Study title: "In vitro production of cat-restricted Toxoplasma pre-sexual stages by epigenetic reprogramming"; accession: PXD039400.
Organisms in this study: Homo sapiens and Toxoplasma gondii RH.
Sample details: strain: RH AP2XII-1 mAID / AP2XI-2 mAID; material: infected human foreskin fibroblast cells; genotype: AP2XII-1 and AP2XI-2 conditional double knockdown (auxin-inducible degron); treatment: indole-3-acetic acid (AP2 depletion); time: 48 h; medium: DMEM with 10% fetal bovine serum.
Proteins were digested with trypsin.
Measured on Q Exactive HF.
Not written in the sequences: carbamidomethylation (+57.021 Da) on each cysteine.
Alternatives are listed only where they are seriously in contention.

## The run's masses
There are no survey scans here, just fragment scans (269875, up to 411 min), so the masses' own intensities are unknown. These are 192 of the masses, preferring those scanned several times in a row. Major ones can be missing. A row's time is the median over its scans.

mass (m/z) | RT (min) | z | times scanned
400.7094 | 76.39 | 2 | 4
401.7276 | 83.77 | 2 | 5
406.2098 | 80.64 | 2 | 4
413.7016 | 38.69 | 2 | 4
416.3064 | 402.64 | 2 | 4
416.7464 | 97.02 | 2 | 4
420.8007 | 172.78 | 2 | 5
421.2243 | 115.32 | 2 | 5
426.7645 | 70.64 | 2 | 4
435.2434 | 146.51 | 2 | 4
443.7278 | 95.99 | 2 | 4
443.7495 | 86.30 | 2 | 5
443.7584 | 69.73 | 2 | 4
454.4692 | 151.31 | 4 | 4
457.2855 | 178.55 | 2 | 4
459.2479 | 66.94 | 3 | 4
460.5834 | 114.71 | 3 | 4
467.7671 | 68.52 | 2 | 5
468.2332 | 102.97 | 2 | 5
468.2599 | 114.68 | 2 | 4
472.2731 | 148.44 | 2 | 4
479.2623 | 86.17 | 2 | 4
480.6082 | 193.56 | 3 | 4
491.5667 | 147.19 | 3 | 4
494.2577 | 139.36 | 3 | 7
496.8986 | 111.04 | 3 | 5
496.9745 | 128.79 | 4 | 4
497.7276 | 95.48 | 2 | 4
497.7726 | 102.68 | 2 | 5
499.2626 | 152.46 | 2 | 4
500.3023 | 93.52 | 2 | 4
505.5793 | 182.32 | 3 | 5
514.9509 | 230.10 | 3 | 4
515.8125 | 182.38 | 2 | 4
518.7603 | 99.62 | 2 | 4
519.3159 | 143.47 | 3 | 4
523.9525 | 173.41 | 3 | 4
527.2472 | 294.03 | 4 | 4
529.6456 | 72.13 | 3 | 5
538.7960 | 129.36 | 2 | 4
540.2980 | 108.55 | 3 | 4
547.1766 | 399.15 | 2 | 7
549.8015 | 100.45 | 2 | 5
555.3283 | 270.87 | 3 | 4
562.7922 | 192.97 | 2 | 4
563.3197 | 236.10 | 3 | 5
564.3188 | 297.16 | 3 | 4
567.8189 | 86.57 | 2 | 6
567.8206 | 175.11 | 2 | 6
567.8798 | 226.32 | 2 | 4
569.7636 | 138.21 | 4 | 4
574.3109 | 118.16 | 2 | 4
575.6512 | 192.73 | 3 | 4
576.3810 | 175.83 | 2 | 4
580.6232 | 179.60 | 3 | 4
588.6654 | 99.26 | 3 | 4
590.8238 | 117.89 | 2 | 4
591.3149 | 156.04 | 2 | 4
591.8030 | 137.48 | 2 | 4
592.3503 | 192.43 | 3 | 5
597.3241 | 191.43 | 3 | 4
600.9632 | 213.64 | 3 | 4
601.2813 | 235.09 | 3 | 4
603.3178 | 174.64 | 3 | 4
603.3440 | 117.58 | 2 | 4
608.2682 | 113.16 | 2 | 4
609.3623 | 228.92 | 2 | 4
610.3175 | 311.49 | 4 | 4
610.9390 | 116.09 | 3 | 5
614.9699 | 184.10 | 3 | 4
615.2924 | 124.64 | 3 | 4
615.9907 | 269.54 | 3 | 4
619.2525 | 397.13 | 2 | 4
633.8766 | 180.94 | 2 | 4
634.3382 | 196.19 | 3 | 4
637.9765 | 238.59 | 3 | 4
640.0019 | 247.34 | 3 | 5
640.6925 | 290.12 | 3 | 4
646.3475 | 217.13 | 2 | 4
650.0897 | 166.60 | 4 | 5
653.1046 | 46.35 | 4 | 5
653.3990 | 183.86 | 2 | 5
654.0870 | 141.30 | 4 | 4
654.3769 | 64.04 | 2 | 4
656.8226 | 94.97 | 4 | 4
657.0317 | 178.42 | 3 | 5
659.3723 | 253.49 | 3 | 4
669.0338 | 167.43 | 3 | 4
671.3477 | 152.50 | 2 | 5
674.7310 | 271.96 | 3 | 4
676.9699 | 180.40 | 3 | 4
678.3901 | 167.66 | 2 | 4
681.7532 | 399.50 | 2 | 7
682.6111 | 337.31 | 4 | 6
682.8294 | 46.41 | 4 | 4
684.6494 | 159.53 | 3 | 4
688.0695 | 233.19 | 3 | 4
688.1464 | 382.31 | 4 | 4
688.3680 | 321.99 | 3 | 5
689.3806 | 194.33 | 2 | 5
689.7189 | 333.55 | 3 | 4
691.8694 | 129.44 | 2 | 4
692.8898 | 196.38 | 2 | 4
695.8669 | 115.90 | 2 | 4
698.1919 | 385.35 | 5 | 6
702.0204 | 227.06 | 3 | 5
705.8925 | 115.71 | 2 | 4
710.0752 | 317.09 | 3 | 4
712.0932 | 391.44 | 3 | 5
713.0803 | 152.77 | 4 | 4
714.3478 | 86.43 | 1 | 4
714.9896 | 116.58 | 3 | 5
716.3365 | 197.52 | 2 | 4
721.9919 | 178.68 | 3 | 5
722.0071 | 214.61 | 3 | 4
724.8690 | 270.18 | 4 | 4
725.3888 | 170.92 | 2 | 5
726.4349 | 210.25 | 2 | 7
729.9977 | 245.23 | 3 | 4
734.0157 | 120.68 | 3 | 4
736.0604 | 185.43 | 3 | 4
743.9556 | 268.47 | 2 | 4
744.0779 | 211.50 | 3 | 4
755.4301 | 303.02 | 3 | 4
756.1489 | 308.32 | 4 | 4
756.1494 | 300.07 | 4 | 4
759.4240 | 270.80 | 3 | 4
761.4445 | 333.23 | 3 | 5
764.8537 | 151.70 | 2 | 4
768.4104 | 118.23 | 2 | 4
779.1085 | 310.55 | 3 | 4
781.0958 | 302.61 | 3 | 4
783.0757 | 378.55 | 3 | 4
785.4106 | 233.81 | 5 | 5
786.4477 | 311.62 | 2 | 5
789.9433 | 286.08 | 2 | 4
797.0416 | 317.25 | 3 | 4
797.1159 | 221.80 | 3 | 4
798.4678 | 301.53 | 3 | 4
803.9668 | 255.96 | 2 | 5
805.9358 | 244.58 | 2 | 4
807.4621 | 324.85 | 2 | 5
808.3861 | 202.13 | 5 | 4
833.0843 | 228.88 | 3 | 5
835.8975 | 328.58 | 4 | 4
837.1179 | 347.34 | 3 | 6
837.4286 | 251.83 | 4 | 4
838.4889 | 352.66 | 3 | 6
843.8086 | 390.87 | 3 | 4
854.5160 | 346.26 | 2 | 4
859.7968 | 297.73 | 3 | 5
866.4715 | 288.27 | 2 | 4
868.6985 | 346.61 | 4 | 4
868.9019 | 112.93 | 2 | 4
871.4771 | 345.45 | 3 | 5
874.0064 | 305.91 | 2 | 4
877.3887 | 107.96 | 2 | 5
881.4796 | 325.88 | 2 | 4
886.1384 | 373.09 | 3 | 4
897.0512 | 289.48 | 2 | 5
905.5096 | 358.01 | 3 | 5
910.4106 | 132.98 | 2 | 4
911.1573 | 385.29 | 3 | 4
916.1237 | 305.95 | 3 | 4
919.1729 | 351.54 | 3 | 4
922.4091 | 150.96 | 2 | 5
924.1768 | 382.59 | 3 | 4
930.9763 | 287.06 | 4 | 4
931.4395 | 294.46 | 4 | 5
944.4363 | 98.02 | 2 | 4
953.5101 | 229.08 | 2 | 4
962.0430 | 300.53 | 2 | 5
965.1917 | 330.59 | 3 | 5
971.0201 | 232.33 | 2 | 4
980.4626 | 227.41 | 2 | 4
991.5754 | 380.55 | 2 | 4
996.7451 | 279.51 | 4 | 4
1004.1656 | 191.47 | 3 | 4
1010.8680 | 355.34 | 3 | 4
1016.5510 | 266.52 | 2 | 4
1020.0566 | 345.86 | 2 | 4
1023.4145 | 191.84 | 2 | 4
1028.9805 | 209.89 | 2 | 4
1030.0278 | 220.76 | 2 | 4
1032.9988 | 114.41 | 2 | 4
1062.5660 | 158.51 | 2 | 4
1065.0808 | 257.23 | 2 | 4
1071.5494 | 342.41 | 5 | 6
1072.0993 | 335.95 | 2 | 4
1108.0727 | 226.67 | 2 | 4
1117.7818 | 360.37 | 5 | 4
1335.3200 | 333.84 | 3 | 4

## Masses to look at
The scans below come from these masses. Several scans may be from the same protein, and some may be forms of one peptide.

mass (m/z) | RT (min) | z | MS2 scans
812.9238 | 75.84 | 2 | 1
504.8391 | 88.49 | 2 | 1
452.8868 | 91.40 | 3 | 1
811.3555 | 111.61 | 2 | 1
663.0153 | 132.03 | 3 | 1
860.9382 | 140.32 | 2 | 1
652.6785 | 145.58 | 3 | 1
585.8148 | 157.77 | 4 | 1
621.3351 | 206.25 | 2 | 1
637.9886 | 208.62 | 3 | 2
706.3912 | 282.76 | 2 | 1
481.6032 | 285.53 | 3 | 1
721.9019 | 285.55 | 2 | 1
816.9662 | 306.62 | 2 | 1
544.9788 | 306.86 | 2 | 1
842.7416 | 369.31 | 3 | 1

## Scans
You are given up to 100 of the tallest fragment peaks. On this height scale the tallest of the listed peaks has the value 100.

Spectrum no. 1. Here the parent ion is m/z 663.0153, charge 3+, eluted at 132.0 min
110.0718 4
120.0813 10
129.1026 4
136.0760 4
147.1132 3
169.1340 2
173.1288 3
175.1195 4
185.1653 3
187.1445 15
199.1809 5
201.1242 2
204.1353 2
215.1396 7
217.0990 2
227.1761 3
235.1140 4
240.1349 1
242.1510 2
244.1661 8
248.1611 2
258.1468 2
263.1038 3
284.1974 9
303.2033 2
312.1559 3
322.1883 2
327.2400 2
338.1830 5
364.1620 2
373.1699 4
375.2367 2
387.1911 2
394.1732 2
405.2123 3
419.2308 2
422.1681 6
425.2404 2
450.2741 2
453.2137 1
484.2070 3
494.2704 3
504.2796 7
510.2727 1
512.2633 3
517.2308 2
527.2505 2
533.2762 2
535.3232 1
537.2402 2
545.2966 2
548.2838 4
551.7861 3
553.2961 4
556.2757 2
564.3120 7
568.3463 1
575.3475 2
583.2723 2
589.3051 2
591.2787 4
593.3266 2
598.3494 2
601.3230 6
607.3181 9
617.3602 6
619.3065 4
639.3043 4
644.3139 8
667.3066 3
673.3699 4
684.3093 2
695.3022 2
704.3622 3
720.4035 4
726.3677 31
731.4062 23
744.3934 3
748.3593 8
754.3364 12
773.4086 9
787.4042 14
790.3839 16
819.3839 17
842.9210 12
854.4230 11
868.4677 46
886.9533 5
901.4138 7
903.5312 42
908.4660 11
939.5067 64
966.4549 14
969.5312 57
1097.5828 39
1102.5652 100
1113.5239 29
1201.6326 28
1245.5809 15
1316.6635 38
Putative peptide: TLAQSGLDVYAHNIETVR - very strong
Source protein: Lipoyl synthase, apicoplast (lipA, Q86G50, Toxoplasma gondii)
Fragment ions: 110.0718 imm. H | 136.0760 imm. Y | 173.1288 int. TV-CO | 175.1195 y1+ | 187.1445 a2+ | 201.1242 int. TV | 215.1396 b2+ | 240.1349 int. SGL-H2O | 258.1468 int. SGL | 373.1699 int. SGLD | 375.2367 y3+ | 504.2796 y4+ | 551.7861 y9++ | 601.3230 y10++ | 617.3602 y5+ | 731.4062 y6+ | 787.4042 y14++ | 842.9210 y15-NH3++ | 868.4677 y7+ | 886.9533 y16++ | 939.5067 y8+ | 1102.5652 y9+ | 1201.6326 y10+ | 1316.6635 y11+

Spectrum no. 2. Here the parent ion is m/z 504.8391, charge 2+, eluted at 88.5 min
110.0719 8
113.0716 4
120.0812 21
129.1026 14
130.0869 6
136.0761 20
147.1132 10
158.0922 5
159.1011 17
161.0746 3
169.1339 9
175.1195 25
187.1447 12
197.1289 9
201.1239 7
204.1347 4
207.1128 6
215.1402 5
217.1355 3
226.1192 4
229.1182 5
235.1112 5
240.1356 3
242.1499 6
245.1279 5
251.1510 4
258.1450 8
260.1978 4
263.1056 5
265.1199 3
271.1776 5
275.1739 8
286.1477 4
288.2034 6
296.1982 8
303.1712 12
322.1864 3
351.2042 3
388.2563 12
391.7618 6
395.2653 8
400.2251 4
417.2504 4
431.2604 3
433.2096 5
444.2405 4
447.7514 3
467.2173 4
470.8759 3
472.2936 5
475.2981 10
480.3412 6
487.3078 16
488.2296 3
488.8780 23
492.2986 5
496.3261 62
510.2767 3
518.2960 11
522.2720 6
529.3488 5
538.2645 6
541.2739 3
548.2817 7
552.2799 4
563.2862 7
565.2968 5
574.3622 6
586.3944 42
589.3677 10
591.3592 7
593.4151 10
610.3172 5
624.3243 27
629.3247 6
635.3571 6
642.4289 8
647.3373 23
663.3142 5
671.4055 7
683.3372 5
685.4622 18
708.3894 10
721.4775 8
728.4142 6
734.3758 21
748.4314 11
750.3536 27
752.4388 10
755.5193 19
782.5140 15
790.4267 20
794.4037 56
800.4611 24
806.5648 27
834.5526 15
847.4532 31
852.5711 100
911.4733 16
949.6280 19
Putative peptide: RPLILQLR - very strong
Source protein: Dynamin-related protein DRPA (TGVEG_267800, A0A125YGL7, Toxoplasma gondii)
Fragment ions: 158.0922 y1-NH3+ | 175.1195 y1+ | 271.1776 y2-NH3+ | 288.2034 y2+ | 496.3261 p-NH3++ | 529.3488 y4+ | 593.4151 b5+ | 642.4289 y5+ | 721.4775 b6+ | 755.5193 y6+ | 806.5648 a7+ | 834.5526 b7+ | 852.5711 y7+
Probable co-eluting peptide: IDPVVVLQK, charge 2, m/z 505.82; its peaks: 147.1132 y1+ | 229.1182 b2+ | 275.1739 y2+ | 388.2563 y3+ | 586.3944 y5+ | 685.4622 y6+ | 782.5140 y7+

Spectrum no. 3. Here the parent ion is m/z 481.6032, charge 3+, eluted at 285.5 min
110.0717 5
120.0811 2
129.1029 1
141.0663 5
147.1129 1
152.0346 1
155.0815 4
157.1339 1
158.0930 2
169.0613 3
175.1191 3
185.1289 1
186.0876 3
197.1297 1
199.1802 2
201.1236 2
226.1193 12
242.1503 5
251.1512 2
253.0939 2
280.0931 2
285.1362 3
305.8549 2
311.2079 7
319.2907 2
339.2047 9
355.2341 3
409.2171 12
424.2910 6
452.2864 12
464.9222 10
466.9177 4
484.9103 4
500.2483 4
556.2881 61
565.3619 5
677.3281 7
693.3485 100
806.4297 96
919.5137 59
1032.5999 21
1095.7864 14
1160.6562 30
Putative peptide: ANPGALLLHFFSR - very strong
Source protein: Dynamin-related protein DRPA (TGVEG_267800, A0A125YGL7, Toxoplasma gondii)
Fragment ions: 110.0717 imm. H | 120.0811 imm. F | 155.0815 int. PG | 157.1339 int. AL-CO | 158.0930 a2+ | 169.0613 b2-NH3+ | 175.1191 y1+ | 185.1289 int. AL | 186.0876 b2+ | 226.1193 int. PGA | 242.1503 int. GAL | 251.1512 int. LH | 285.1362 int. HF | 339.2047 int. PGAL | 355.2341 int. GALL | 409.2171 y3+ | 452.2864 int. PGALL | 556.2881 y4+ | 693.3485 y5+ | 806.4297 y6+ | 919.5137 y7+ | 1032.5999 y8+ | 1160.6562 y10+

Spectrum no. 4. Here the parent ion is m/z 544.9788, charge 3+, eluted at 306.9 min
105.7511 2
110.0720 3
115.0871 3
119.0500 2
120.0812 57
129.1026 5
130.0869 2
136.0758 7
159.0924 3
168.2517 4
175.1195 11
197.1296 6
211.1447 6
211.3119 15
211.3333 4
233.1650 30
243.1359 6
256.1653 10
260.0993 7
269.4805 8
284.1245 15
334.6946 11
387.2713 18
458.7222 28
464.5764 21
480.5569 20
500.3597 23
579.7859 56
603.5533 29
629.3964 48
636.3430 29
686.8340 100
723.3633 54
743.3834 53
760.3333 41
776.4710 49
Putative peptide: AALFVPEGAFEILVR isolated at M+1 - strong
Source protein: Dynamin-related protein DRPA (TGVEG_267800, A0A125YGL7, Toxoplasma gondii)
Fragment ions: 115.0871 a2+ | 120.0812 imm. F | 175.1195 y1+ | 256.1653 b3+ | 284.1245 int. PEG | 387.2713 y3+ | 500.3597 y4+ | 629.3964 y5+ | 776.4710 y6+

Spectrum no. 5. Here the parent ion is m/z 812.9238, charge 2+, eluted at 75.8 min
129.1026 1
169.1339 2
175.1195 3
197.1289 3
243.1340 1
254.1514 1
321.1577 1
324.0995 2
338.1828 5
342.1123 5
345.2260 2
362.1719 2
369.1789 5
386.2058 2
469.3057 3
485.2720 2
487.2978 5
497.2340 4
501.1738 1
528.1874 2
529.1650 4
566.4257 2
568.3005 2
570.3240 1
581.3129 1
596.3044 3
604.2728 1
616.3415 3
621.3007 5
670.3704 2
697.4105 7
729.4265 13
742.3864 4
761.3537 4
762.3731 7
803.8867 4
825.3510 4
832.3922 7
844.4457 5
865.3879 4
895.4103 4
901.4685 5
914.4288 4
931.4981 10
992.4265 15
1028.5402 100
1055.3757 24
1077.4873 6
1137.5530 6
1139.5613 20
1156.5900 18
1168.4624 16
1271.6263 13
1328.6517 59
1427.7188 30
Putative peptide: VPVGDQPSDIEAQIR isolated at M+1 - very strong
Source protein: Dynamin-related protein DRPA (TGVEG_267800, A0A125YGL7, Toxoplasma gondii)
Fragment ions: 169.1339 a2+ | 175.1195 y1+ | 197.1289 b2+ | 243.1340 int. IE | 254.1514 int. PVG | 369.1789 int. PVGD | 487.2978 y4+ | 497.2340 int. PVGDQ | 596.3044 b6+ | 616.3415 y5+ | 729.4265 y6+ | 762.3731 b8-H2O+ | 844.4457 y7+ | 895.4103 b9+ | 931.4981 y8+ | 1028.5402 y9+ | 1137.5530 b11+ | 1139.5613 y10-NH3+ | 1156.5900 y10+ | 1271.6263 y11+ | 1328.6517 y12+ | 1427.7188 y13+

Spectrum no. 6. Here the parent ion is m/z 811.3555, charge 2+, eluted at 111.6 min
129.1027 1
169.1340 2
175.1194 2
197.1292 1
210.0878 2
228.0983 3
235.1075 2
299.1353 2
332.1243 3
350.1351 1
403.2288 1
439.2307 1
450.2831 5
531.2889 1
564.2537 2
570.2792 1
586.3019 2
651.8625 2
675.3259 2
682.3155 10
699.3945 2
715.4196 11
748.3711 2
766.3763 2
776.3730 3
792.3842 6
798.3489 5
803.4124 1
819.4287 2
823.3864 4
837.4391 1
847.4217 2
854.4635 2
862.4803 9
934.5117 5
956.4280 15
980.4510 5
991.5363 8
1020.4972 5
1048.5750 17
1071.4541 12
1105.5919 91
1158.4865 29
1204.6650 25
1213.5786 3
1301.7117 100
Putative peptide: DFSLSDGTSFASACR isolated at M+1 - very strong
Source protein: Dynamin-related protein DRPA (TGVEG_267800, A0A125YGL7, Toxoplasma gondii)
Fragment ions: 175.1194 y1+ | 235.1075 a2+ | 332.1243 b3-H2O+ | 350.1351 b3+ | 564.2537 y5+ | 956.4280 y9+ | 1071.4541 y10+ | 1158.4865 y11+

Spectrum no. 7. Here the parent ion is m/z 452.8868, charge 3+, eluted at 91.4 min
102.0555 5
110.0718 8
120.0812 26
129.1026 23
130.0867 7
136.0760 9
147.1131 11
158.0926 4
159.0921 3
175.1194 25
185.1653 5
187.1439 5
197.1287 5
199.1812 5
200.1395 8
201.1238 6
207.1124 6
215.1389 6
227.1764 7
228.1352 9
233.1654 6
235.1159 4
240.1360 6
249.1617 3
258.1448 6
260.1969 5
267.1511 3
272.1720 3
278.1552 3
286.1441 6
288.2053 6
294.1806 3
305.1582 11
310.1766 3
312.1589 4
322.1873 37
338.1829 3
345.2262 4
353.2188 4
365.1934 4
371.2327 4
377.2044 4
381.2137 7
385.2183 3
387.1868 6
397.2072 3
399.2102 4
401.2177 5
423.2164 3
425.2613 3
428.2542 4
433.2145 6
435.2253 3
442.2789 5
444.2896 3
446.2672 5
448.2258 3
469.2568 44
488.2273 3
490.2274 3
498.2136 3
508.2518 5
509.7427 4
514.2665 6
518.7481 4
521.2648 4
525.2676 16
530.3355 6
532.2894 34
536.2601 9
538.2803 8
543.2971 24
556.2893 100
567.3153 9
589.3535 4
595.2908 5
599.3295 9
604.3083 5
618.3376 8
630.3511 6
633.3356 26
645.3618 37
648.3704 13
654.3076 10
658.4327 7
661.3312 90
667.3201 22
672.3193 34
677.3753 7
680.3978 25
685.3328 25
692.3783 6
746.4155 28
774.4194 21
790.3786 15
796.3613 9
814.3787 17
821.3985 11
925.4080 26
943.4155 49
Putative peptide: DGLKEEESFFR - very strong
Source protein: Dynamin-related protein DRPA (TGVEG_267800, A0A125YGL7, Toxoplasma gondii)
Fragment ions: 102.0555 imm. E | 120.0812 imm. F | 158.0926 y1-NH3+ | 175.1194 y1+ | 258.1448 a3+ | 286.1441 b3+ | 305.1582 y2-NH3+ | 322.1873 y2+ | 353.2188 int. LKE-H2O | 371.2327 int. LKE | 387.1868 int. KEE | 397.2072 b4-NH3+ | 428.2542 int. GLKE | 469.2568 y3+ | 525.2676 b5-H2O+ | 536.2601 y8++ | 538.2803 y4-H2O+ | 556.2893 y4+ | 654.3076 b6-H2O+ | 667.3201 y5-H2O+ | 672.3193 b6+ | 685.3328 y5+ | 796.3613 y6-H2O+ | 814.3787 y6+ | 925.4080 y7-H2O+ | 943.4155 y7+

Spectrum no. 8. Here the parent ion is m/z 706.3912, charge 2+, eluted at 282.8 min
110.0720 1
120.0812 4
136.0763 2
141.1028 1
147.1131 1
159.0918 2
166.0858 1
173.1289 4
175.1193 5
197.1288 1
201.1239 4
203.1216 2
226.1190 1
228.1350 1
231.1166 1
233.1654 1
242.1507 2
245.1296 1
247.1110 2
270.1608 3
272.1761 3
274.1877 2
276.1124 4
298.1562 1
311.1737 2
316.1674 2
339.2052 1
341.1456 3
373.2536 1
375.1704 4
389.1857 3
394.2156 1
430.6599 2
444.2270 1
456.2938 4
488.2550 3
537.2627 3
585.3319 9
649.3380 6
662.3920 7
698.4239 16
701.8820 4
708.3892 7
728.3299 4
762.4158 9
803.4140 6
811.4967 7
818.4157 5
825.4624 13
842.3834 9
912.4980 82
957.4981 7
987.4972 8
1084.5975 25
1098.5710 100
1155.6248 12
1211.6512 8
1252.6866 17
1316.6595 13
Putative peptide: SLIWSYFQIVR - very strong
Source protein: Dynamin-related protein DRPA (TGVEG_267800, A0A125YGL7, Toxoplasma gondii)
Fragment ions: 120.0812 imm. F | 136.0763 imm. Y | 159.0918 imm. W | 173.1289 a2+ | 175.1193 y1+ | 201.1239 b2+ | 242.1507 int. QI | 274.1877 y2+ | 662.3920 y5+ | 825.4624 y6+ | 912.4980 y7+ | 1098.5710 y8+ | 1211.6512 y9+

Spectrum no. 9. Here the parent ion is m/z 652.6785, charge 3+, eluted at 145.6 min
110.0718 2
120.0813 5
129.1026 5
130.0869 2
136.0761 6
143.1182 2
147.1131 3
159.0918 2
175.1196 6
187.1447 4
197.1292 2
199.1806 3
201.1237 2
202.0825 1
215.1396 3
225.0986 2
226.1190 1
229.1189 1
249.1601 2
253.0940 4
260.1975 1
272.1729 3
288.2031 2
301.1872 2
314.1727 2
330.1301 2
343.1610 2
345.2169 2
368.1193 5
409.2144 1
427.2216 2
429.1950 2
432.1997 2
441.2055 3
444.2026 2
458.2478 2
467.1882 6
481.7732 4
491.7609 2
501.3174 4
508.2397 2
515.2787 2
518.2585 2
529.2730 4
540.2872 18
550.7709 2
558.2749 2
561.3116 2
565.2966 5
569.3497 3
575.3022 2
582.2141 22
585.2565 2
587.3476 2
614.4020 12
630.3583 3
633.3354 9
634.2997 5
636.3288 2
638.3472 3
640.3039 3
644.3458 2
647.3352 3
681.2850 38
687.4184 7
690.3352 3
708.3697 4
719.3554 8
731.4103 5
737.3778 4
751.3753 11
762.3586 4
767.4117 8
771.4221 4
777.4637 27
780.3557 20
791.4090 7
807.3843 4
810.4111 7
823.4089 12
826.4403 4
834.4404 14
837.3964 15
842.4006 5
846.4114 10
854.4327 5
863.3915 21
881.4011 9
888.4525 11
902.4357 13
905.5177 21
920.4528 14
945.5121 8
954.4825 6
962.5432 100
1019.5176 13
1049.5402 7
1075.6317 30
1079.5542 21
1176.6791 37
Putative peptide: DHDVDVVTLGQYLRPTK - very strong
Source protein: Lipoyl synthase, apicoplast (lipA, Q86G50, Toxoplasma gondii)
Fragment ions: 110.0718 imm. H | 129.1026 y1-H2O+ | 130.0869 y1-NH3+ | 136.0761 imm. Y | 147.1131 y1+ | 187.1447 int. TL-CO | 197.1292 int. TL-H2O | 201.1237 int. VT | 215.1396 int. TL | 225.0986 a2+ | 253.0940 b2+ | 314.1727 int. VDV | 330.1301 int. DVD | 345.2169 y3+ | 368.1193 b3+ | 432.1997 b8-H2O++ | 441.2055 b8++ | 467.1882 b4+ | 481.7732 y8++ | 501.3174 y4+ | 561.3116 int. QYLR | 582.2141 b5+ | 614.4020 y5+ | 681.2850 b6+ | 719.3554 b13-H2O++ | 777.4637 y6+ | 780.3557 b7+ | 846.4114 b15-NH3++ | 863.3915 b8-H2O+ | 881.4011 b8+ | 905.5177 y7+ | 945.5121 y8-NH3+ | 962.5432 y8+ | 1075.6317 y9+ | 1176.6791 y10+

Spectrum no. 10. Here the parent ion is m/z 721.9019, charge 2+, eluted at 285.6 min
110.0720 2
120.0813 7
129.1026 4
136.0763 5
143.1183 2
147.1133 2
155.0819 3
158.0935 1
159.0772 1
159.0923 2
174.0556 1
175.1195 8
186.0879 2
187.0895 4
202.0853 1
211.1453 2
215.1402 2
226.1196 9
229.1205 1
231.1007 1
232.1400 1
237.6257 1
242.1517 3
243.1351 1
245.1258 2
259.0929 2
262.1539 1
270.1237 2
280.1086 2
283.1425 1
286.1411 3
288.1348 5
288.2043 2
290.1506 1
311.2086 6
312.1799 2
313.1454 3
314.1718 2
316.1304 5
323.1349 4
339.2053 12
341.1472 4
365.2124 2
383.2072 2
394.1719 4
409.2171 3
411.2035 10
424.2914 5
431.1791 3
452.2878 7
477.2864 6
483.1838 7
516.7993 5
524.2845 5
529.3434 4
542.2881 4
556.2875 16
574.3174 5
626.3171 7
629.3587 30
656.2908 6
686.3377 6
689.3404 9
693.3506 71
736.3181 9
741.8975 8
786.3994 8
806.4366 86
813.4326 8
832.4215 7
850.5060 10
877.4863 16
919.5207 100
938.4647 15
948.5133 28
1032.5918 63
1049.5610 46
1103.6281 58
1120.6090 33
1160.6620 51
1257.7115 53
The same neutral mass as scan 3, at another charge and at about the same time. The peaks in common include that scan's y1+, y3+, y4+, y5+, y6+, y7+, y8+ and y10+.
Putative peptide: ANPGALLLHFFSR - very strong
Source protein: Dynamin-related protein DRPA (TGVEG_267800, A0A125YGL7, Toxoplasma gondii)
Fragment ions: 110.0720 imm. H | 120.0813 imm. F | 155.0819 int. PG | 158.0935 a2+ | 175.1195 y1+ | 186.0879 b2+ | 226.1196 int. PGA | 242.1517 int. GAL | 245.1258 y2-NH3+ | 262.1539 y2+ | 283.1425 b3+ | 323.1349 b4-NH3+ | 339.2053 int. PGAL | 383.2072 a5+ | 394.1719 b5-NH3+ | 409.2171 y3+ | 411.2035 b5+ | 452.2878 int. PGALL | 516.7993 y8++ | 524.2845 b6+ | 556.2875 y4+ | 629.3587 y11++ | 693.3506 y5+ | 806.4366 y6+ | 919.5207 y7+ | 1032.5918 y8+ | 1103.6281 y9+ | 1160.6620 y10+ | 1257.7115 y11+

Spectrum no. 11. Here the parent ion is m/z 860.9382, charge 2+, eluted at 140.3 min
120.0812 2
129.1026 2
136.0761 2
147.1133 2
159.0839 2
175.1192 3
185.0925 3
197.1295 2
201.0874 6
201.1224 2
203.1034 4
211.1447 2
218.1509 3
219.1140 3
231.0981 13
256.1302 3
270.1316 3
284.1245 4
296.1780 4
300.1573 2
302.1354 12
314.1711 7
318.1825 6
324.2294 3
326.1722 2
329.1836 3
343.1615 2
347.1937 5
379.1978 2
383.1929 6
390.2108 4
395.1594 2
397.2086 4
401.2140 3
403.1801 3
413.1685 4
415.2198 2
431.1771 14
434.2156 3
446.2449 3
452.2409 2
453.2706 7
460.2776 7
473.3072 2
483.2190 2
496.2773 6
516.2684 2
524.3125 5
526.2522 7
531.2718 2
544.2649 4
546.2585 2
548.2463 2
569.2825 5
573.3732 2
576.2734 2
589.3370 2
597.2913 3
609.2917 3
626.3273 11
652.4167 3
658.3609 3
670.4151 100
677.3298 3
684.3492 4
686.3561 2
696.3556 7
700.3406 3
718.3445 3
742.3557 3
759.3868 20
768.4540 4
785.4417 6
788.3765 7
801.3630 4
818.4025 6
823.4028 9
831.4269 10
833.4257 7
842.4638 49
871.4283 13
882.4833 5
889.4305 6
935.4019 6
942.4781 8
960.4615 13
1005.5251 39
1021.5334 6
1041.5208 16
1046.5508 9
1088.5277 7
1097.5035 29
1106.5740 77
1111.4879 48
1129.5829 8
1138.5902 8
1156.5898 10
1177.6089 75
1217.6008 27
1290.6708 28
Putative peptide: TEAELATYGDPLLEAK - very strong
Source protein: Dynamin-related protein DRPA (TGVEG_267800, A0A125YGL7, Toxoplasma gondii)
Fragment ions: 129.1026 y1-H2O+ | 136.0761 imm. Y | 147.1133 y1+ | 201.0874 int. EA | 201.1224 y2-NH3+ | 203.1034 a2+ | 211.1447 int. PL | 218.1509 y2+ | 231.0981 b2+ | 284.1245 b3-H2O+ | 302.1354 b3+ | 314.1711 int. AEL | 324.2294 int. PLL | 326.1722 int. DPL | 329.1836 y3-H2O+ | 347.1937 y3+ | 383.1929 int. GDPL | 403.1801 a4+ | 413.1685 b4-H2O+ | 415.2198 int. ELAT | 431.1771 b4+ | 453.2706 int. PLLE | 460.2776 y4+ | 516.2684 a5+ | 524.3125 int. PLLEA | 526.2522 b5-H2O+ | 544.2649 b5+ | 597.2913 b6-H2O+ | 670.4151 y6+ | 785.4417 y7+ | 842.4638 y8+ | 1005.5251 y9+ | 1106.5740 y10+ | 1177.6089 y11+

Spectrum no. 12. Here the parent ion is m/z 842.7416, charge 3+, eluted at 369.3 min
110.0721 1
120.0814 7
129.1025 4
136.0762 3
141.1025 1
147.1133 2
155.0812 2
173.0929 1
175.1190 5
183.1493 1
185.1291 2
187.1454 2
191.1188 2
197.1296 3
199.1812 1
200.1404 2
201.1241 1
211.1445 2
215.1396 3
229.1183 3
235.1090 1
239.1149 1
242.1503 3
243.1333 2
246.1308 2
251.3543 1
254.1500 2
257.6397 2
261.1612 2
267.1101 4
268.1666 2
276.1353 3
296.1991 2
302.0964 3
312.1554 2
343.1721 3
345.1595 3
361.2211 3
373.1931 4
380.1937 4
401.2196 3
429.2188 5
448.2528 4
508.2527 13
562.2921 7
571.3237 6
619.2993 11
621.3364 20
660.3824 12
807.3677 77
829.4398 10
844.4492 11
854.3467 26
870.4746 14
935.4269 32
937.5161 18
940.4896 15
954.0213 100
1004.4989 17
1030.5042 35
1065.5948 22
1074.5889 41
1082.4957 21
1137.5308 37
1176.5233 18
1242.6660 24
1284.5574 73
Putative peptide: AKPSMLIECLVSDFQGMEESVR - strong
Source protein: Lipoyl synthase, apicoplast (lipA, Q86G50, Toxoplasma gondii)
Fragment ions: 120.0814 imm. F | 175.1190 y1+ | 200.1404 b2+ | 361.2211 y3+ | 373.1931 int. CLV | 429.2188 int. PSML | 619.2993 y5+ | 807.3677 y7+ | 870.4746 b8+ | 935.4269 y8+ | 1030.5042 b9+ | 1082.4957 y9+ | 1242.6660 b11+ | 1284.5574 y11+

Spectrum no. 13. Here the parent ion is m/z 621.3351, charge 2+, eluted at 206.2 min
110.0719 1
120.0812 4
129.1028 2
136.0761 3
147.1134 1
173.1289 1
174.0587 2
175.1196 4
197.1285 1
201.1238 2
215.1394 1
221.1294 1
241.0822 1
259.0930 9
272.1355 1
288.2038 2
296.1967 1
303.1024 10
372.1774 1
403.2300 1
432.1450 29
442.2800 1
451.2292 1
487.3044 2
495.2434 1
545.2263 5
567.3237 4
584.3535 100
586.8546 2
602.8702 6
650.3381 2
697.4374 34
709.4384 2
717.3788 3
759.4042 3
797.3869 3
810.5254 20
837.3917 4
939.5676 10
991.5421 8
Putative peptide: (ac)-MEELIPVVNR - very strong
Source protein: Dynamin-related protein DRPA (TGVEG_267800, A0A125YGL7, Toxoplasma gondii)
Fragment ions: 174.0587 b1+ | 175.1196 y1+ | 197.1285 int. PV | 241.0822 int. EE-H2O | 259.0930 int. EE | 272.1355 y2-NH3+ | 296.1967 int. PVV | 303.1024 b2+ | 372.1774 int. EEL | 432.1450 b3+ | 487.3044 y4+ | 545.2263 b4+ | 567.3237 y5-NH3+ | 584.3535 y5+ | 697.4374 y6+ | 810.5254 y7+ | 939.5676 y8+

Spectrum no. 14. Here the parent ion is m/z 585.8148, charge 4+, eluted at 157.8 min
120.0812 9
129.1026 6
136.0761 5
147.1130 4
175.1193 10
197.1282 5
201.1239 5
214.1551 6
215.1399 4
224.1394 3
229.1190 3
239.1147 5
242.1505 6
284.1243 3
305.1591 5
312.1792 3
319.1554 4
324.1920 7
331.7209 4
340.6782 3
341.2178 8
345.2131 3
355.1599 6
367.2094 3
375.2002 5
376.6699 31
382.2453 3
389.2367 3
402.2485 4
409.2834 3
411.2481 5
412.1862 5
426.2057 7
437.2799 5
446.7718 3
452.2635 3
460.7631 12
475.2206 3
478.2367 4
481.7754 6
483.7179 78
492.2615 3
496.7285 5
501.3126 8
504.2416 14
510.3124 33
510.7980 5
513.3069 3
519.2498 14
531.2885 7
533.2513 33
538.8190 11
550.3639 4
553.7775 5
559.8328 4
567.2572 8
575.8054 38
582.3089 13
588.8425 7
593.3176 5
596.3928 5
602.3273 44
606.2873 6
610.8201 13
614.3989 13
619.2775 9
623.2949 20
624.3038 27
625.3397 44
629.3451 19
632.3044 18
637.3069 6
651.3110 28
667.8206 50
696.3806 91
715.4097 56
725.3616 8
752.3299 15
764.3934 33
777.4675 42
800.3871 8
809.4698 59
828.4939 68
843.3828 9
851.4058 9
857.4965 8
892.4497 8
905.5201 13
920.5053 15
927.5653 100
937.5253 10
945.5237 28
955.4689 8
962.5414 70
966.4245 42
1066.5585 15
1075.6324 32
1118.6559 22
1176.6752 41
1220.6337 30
Relative to scan 9, the neutral mass is about 384.22 Da heavier. The peaks in common include that scan's y4+, y5+, y6+, y7+, y8+, y8++, y9+ and y10+. Moved by the same mass: scan 9's b2+ to 637.3069 (b5+ here), b3+ to 752.3299 (b6+ here), b4+ to 851.4058 (b7+ here), b5+ to 966.4245 (b8+ here).
Putative peptide: DLRDHDVDVVTLGQYLRPTK - very strong
Source protein: Lipoyl synthase, apicoplast (lipA, Q86G50, Toxoplasma gondii)
Fragment ions: 129.1026 y1-H2O+ | 136.0761 imm. Y | 147.1130 y1+ | 201.1239 a2+ | 229.1190 b2+ | 319.1554 b5++ | 345.2131 y3+ | 367.2094 b3-H2O+ | 376.6699 b6++ | 389.2367 y6++ | 426.2057 b7++ | 481.7754 y8++ | 483.7179 b8++ | 501.3126 y4+ | 533.2513 b9++ | 588.8425 y10++ | 596.3928 y5-H2O+ | 614.3989 y5+ | 624.3038 b11-H2O++ | 637.3069 b5+ | 752.3299 b6+ | 777.4675 y6+ | 851.4058 b7+ | 905.5201 y7+ | 945.5237 y8-NH3+ | 962.5414 y8+ | 966.4245 b8+ | 1075.6324 y9+ | 1176.6752 y10+
Probable co-eluting peptide: THKPLLTEVVGPEQIADVVHR, charge 4, m/z 585.33; its peaks: 175.1193 y1+ | 239.1147 b2+ | 312.1792 y2+ | 411.2481 y3+ | 510.3124 y4+ | 625.3397 y5+ | 696.3806 y6+ | 937.5253 y8+ | 1066.5585 y9+ | 1118.6559 b10+ | 1220.6337 y11+

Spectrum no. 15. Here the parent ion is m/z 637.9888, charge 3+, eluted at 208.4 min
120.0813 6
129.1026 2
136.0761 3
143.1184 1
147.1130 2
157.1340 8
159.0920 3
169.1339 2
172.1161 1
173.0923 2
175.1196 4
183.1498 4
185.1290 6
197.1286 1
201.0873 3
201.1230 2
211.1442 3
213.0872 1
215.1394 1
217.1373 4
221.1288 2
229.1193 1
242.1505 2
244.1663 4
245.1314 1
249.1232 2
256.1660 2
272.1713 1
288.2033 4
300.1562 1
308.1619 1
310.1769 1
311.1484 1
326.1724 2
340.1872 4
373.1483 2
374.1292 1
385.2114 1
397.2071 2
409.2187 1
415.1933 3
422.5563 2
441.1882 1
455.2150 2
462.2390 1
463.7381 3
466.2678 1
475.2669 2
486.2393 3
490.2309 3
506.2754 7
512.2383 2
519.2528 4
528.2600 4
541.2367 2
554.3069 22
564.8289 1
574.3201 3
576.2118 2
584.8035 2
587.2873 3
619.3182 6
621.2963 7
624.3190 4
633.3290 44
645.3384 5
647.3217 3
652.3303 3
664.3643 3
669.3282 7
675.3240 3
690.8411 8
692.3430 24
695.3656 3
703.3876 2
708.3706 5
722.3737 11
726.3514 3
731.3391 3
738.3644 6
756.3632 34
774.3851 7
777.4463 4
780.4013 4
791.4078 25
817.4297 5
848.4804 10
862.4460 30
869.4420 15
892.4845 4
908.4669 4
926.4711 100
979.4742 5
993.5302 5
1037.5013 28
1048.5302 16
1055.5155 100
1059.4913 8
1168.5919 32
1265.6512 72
Putative peptide: ALAEFDPLEGLSDHEIR - very strong
Source protein: Dynamin-related protein DRPA (TGVEG_267800, A0A125YGL7, Toxoplasma gondii)
Fragment ions: 120.0813 imm. F | 157.1340 a2+ | 173.0923 int. AE-CO | 175.1196 y1+ | 183.1498 int. PL-CO | 185.1290 b2+ | 201.0873 int. AE | 201.1230 int. LS | 211.1442 int. PL | 213.0872 int. DP | 256.1660 b3+ | 288.2033 y2+ | 300.1562 int. LEG | 326.1724 int. DPL | 340.1872 int. PLE | 385.2114 b4+ | 397.2071 int. PLEG | 455.2150 int. DPLE | 463.7381 y8++ | 519.2528 y9-H2O++ | 528.2600 y9++ | 554.3069 y4+ | 584.8035 y10++ | 624.3190 y11-H2O++ | 633.3290 y11++ | 669.3282 y5+ | 690.8411 y12++ | 726.3514 b7-H2O+ | 756.3632 y6+ | 869.4420 y7+ | 908.4669 y8-H2O+ | 926.4711 y8+ | 1037.5013 y9-H2O+ | 1055.5155 y9+ | 1168.5919 y10+ | 1265.6512 y11+

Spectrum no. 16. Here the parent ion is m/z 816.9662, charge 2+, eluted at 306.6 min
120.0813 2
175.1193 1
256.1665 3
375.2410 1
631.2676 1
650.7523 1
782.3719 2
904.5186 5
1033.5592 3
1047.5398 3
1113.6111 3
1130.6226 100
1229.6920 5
Putative peptide: AALFVPEGAFEILVR isolated at M+1 - strong
Source protein: Dynamin-related protein DRPA (TGVEG_267800, A0A125YGL7, Toxoplasma gondii)
Fragment ions: 120.0813 imm. F | 175.1193 y1+ | 256.1665 b3+ | 904.5186 y8+ | 1130.6226 y10+ | 1229.6920 y11+

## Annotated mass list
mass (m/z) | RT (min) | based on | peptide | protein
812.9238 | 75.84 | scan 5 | VPVGDQPSDIEAQIR isolated at M+1 | Dynamin-related protein DRPA (A0A125YGL7)
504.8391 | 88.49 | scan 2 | RPLILQLR | Dynamin-related protein DRPA (A0A125YGL7)
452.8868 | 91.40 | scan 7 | DGLKEEESFFR | Dynamin-related protein DRPA (A0A125YGL7)
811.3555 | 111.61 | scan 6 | DFSLSDGTSFASACR isolated at M+1 | Dynamin-related protein DRPA (A0A125YGL7)
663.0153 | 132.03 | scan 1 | TLAQSGLDVYAHNIETVR | lipA
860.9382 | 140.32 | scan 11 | TEAELATYGDPLLEAK | Dynamin-related protein DRPA (A0A125YGL7)
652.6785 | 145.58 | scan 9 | DHDVDVVTLGQYLRPTK | lipA
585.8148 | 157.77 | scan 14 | DLRDHDVDVVTLGQYLRPTK | lipA
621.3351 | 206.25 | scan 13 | (ac)-MEELIPVVNR | Dynamin-related protein DRPA (A0A125YGL7)
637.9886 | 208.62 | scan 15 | ALAEFDPLEGLSDHEIR | Dynamin-related protein DRPA (A0A125YGL7)
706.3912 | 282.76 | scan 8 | SLIWSYFQIVR | Dynamin-related protein DRPA (A0A125YGL7)
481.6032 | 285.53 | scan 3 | ANPGALLLHFFSR | Dynamin-related protein DRPA (A0A125YGL7)
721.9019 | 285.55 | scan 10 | ANPGALLLHFFSR | Dynamin-related protein DRPA (A0A125YGL7)
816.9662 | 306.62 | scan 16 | AALFVPEGAFEILVR isolated at M+1 | Dynamin-related protein DRPA (A0A125YGL7)
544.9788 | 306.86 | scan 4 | AALFVPEGAFEILVR isolated at M+1 | Dynamin-related protein DRPA (A0A125YGL7)
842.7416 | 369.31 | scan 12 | AKPSMLIECLVSDFQGMEESVR | lipA

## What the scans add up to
- Scans 1, 9, 12 and 14: 4 peptides of Lipoyl synthase, apicoplast (lipA, Q86G50, Toxoplasma gondii). These scans cover residues 344-383 and 436-455 of its 543 residues.
- Scans 2, 3, 4, 5, 6, 7, 8, 10, 11, 13, 15 and 16: 10 peptides of Dynamin-related protein DRPA (TGVEG_267800, A0A125YGL7, Toxoplasma gondii). These scans cover residues 1-10, 65-72, 143-157, 249-259, 306-334, 373-389, 400-414, 704-714 and 787-801 of its 801 residues.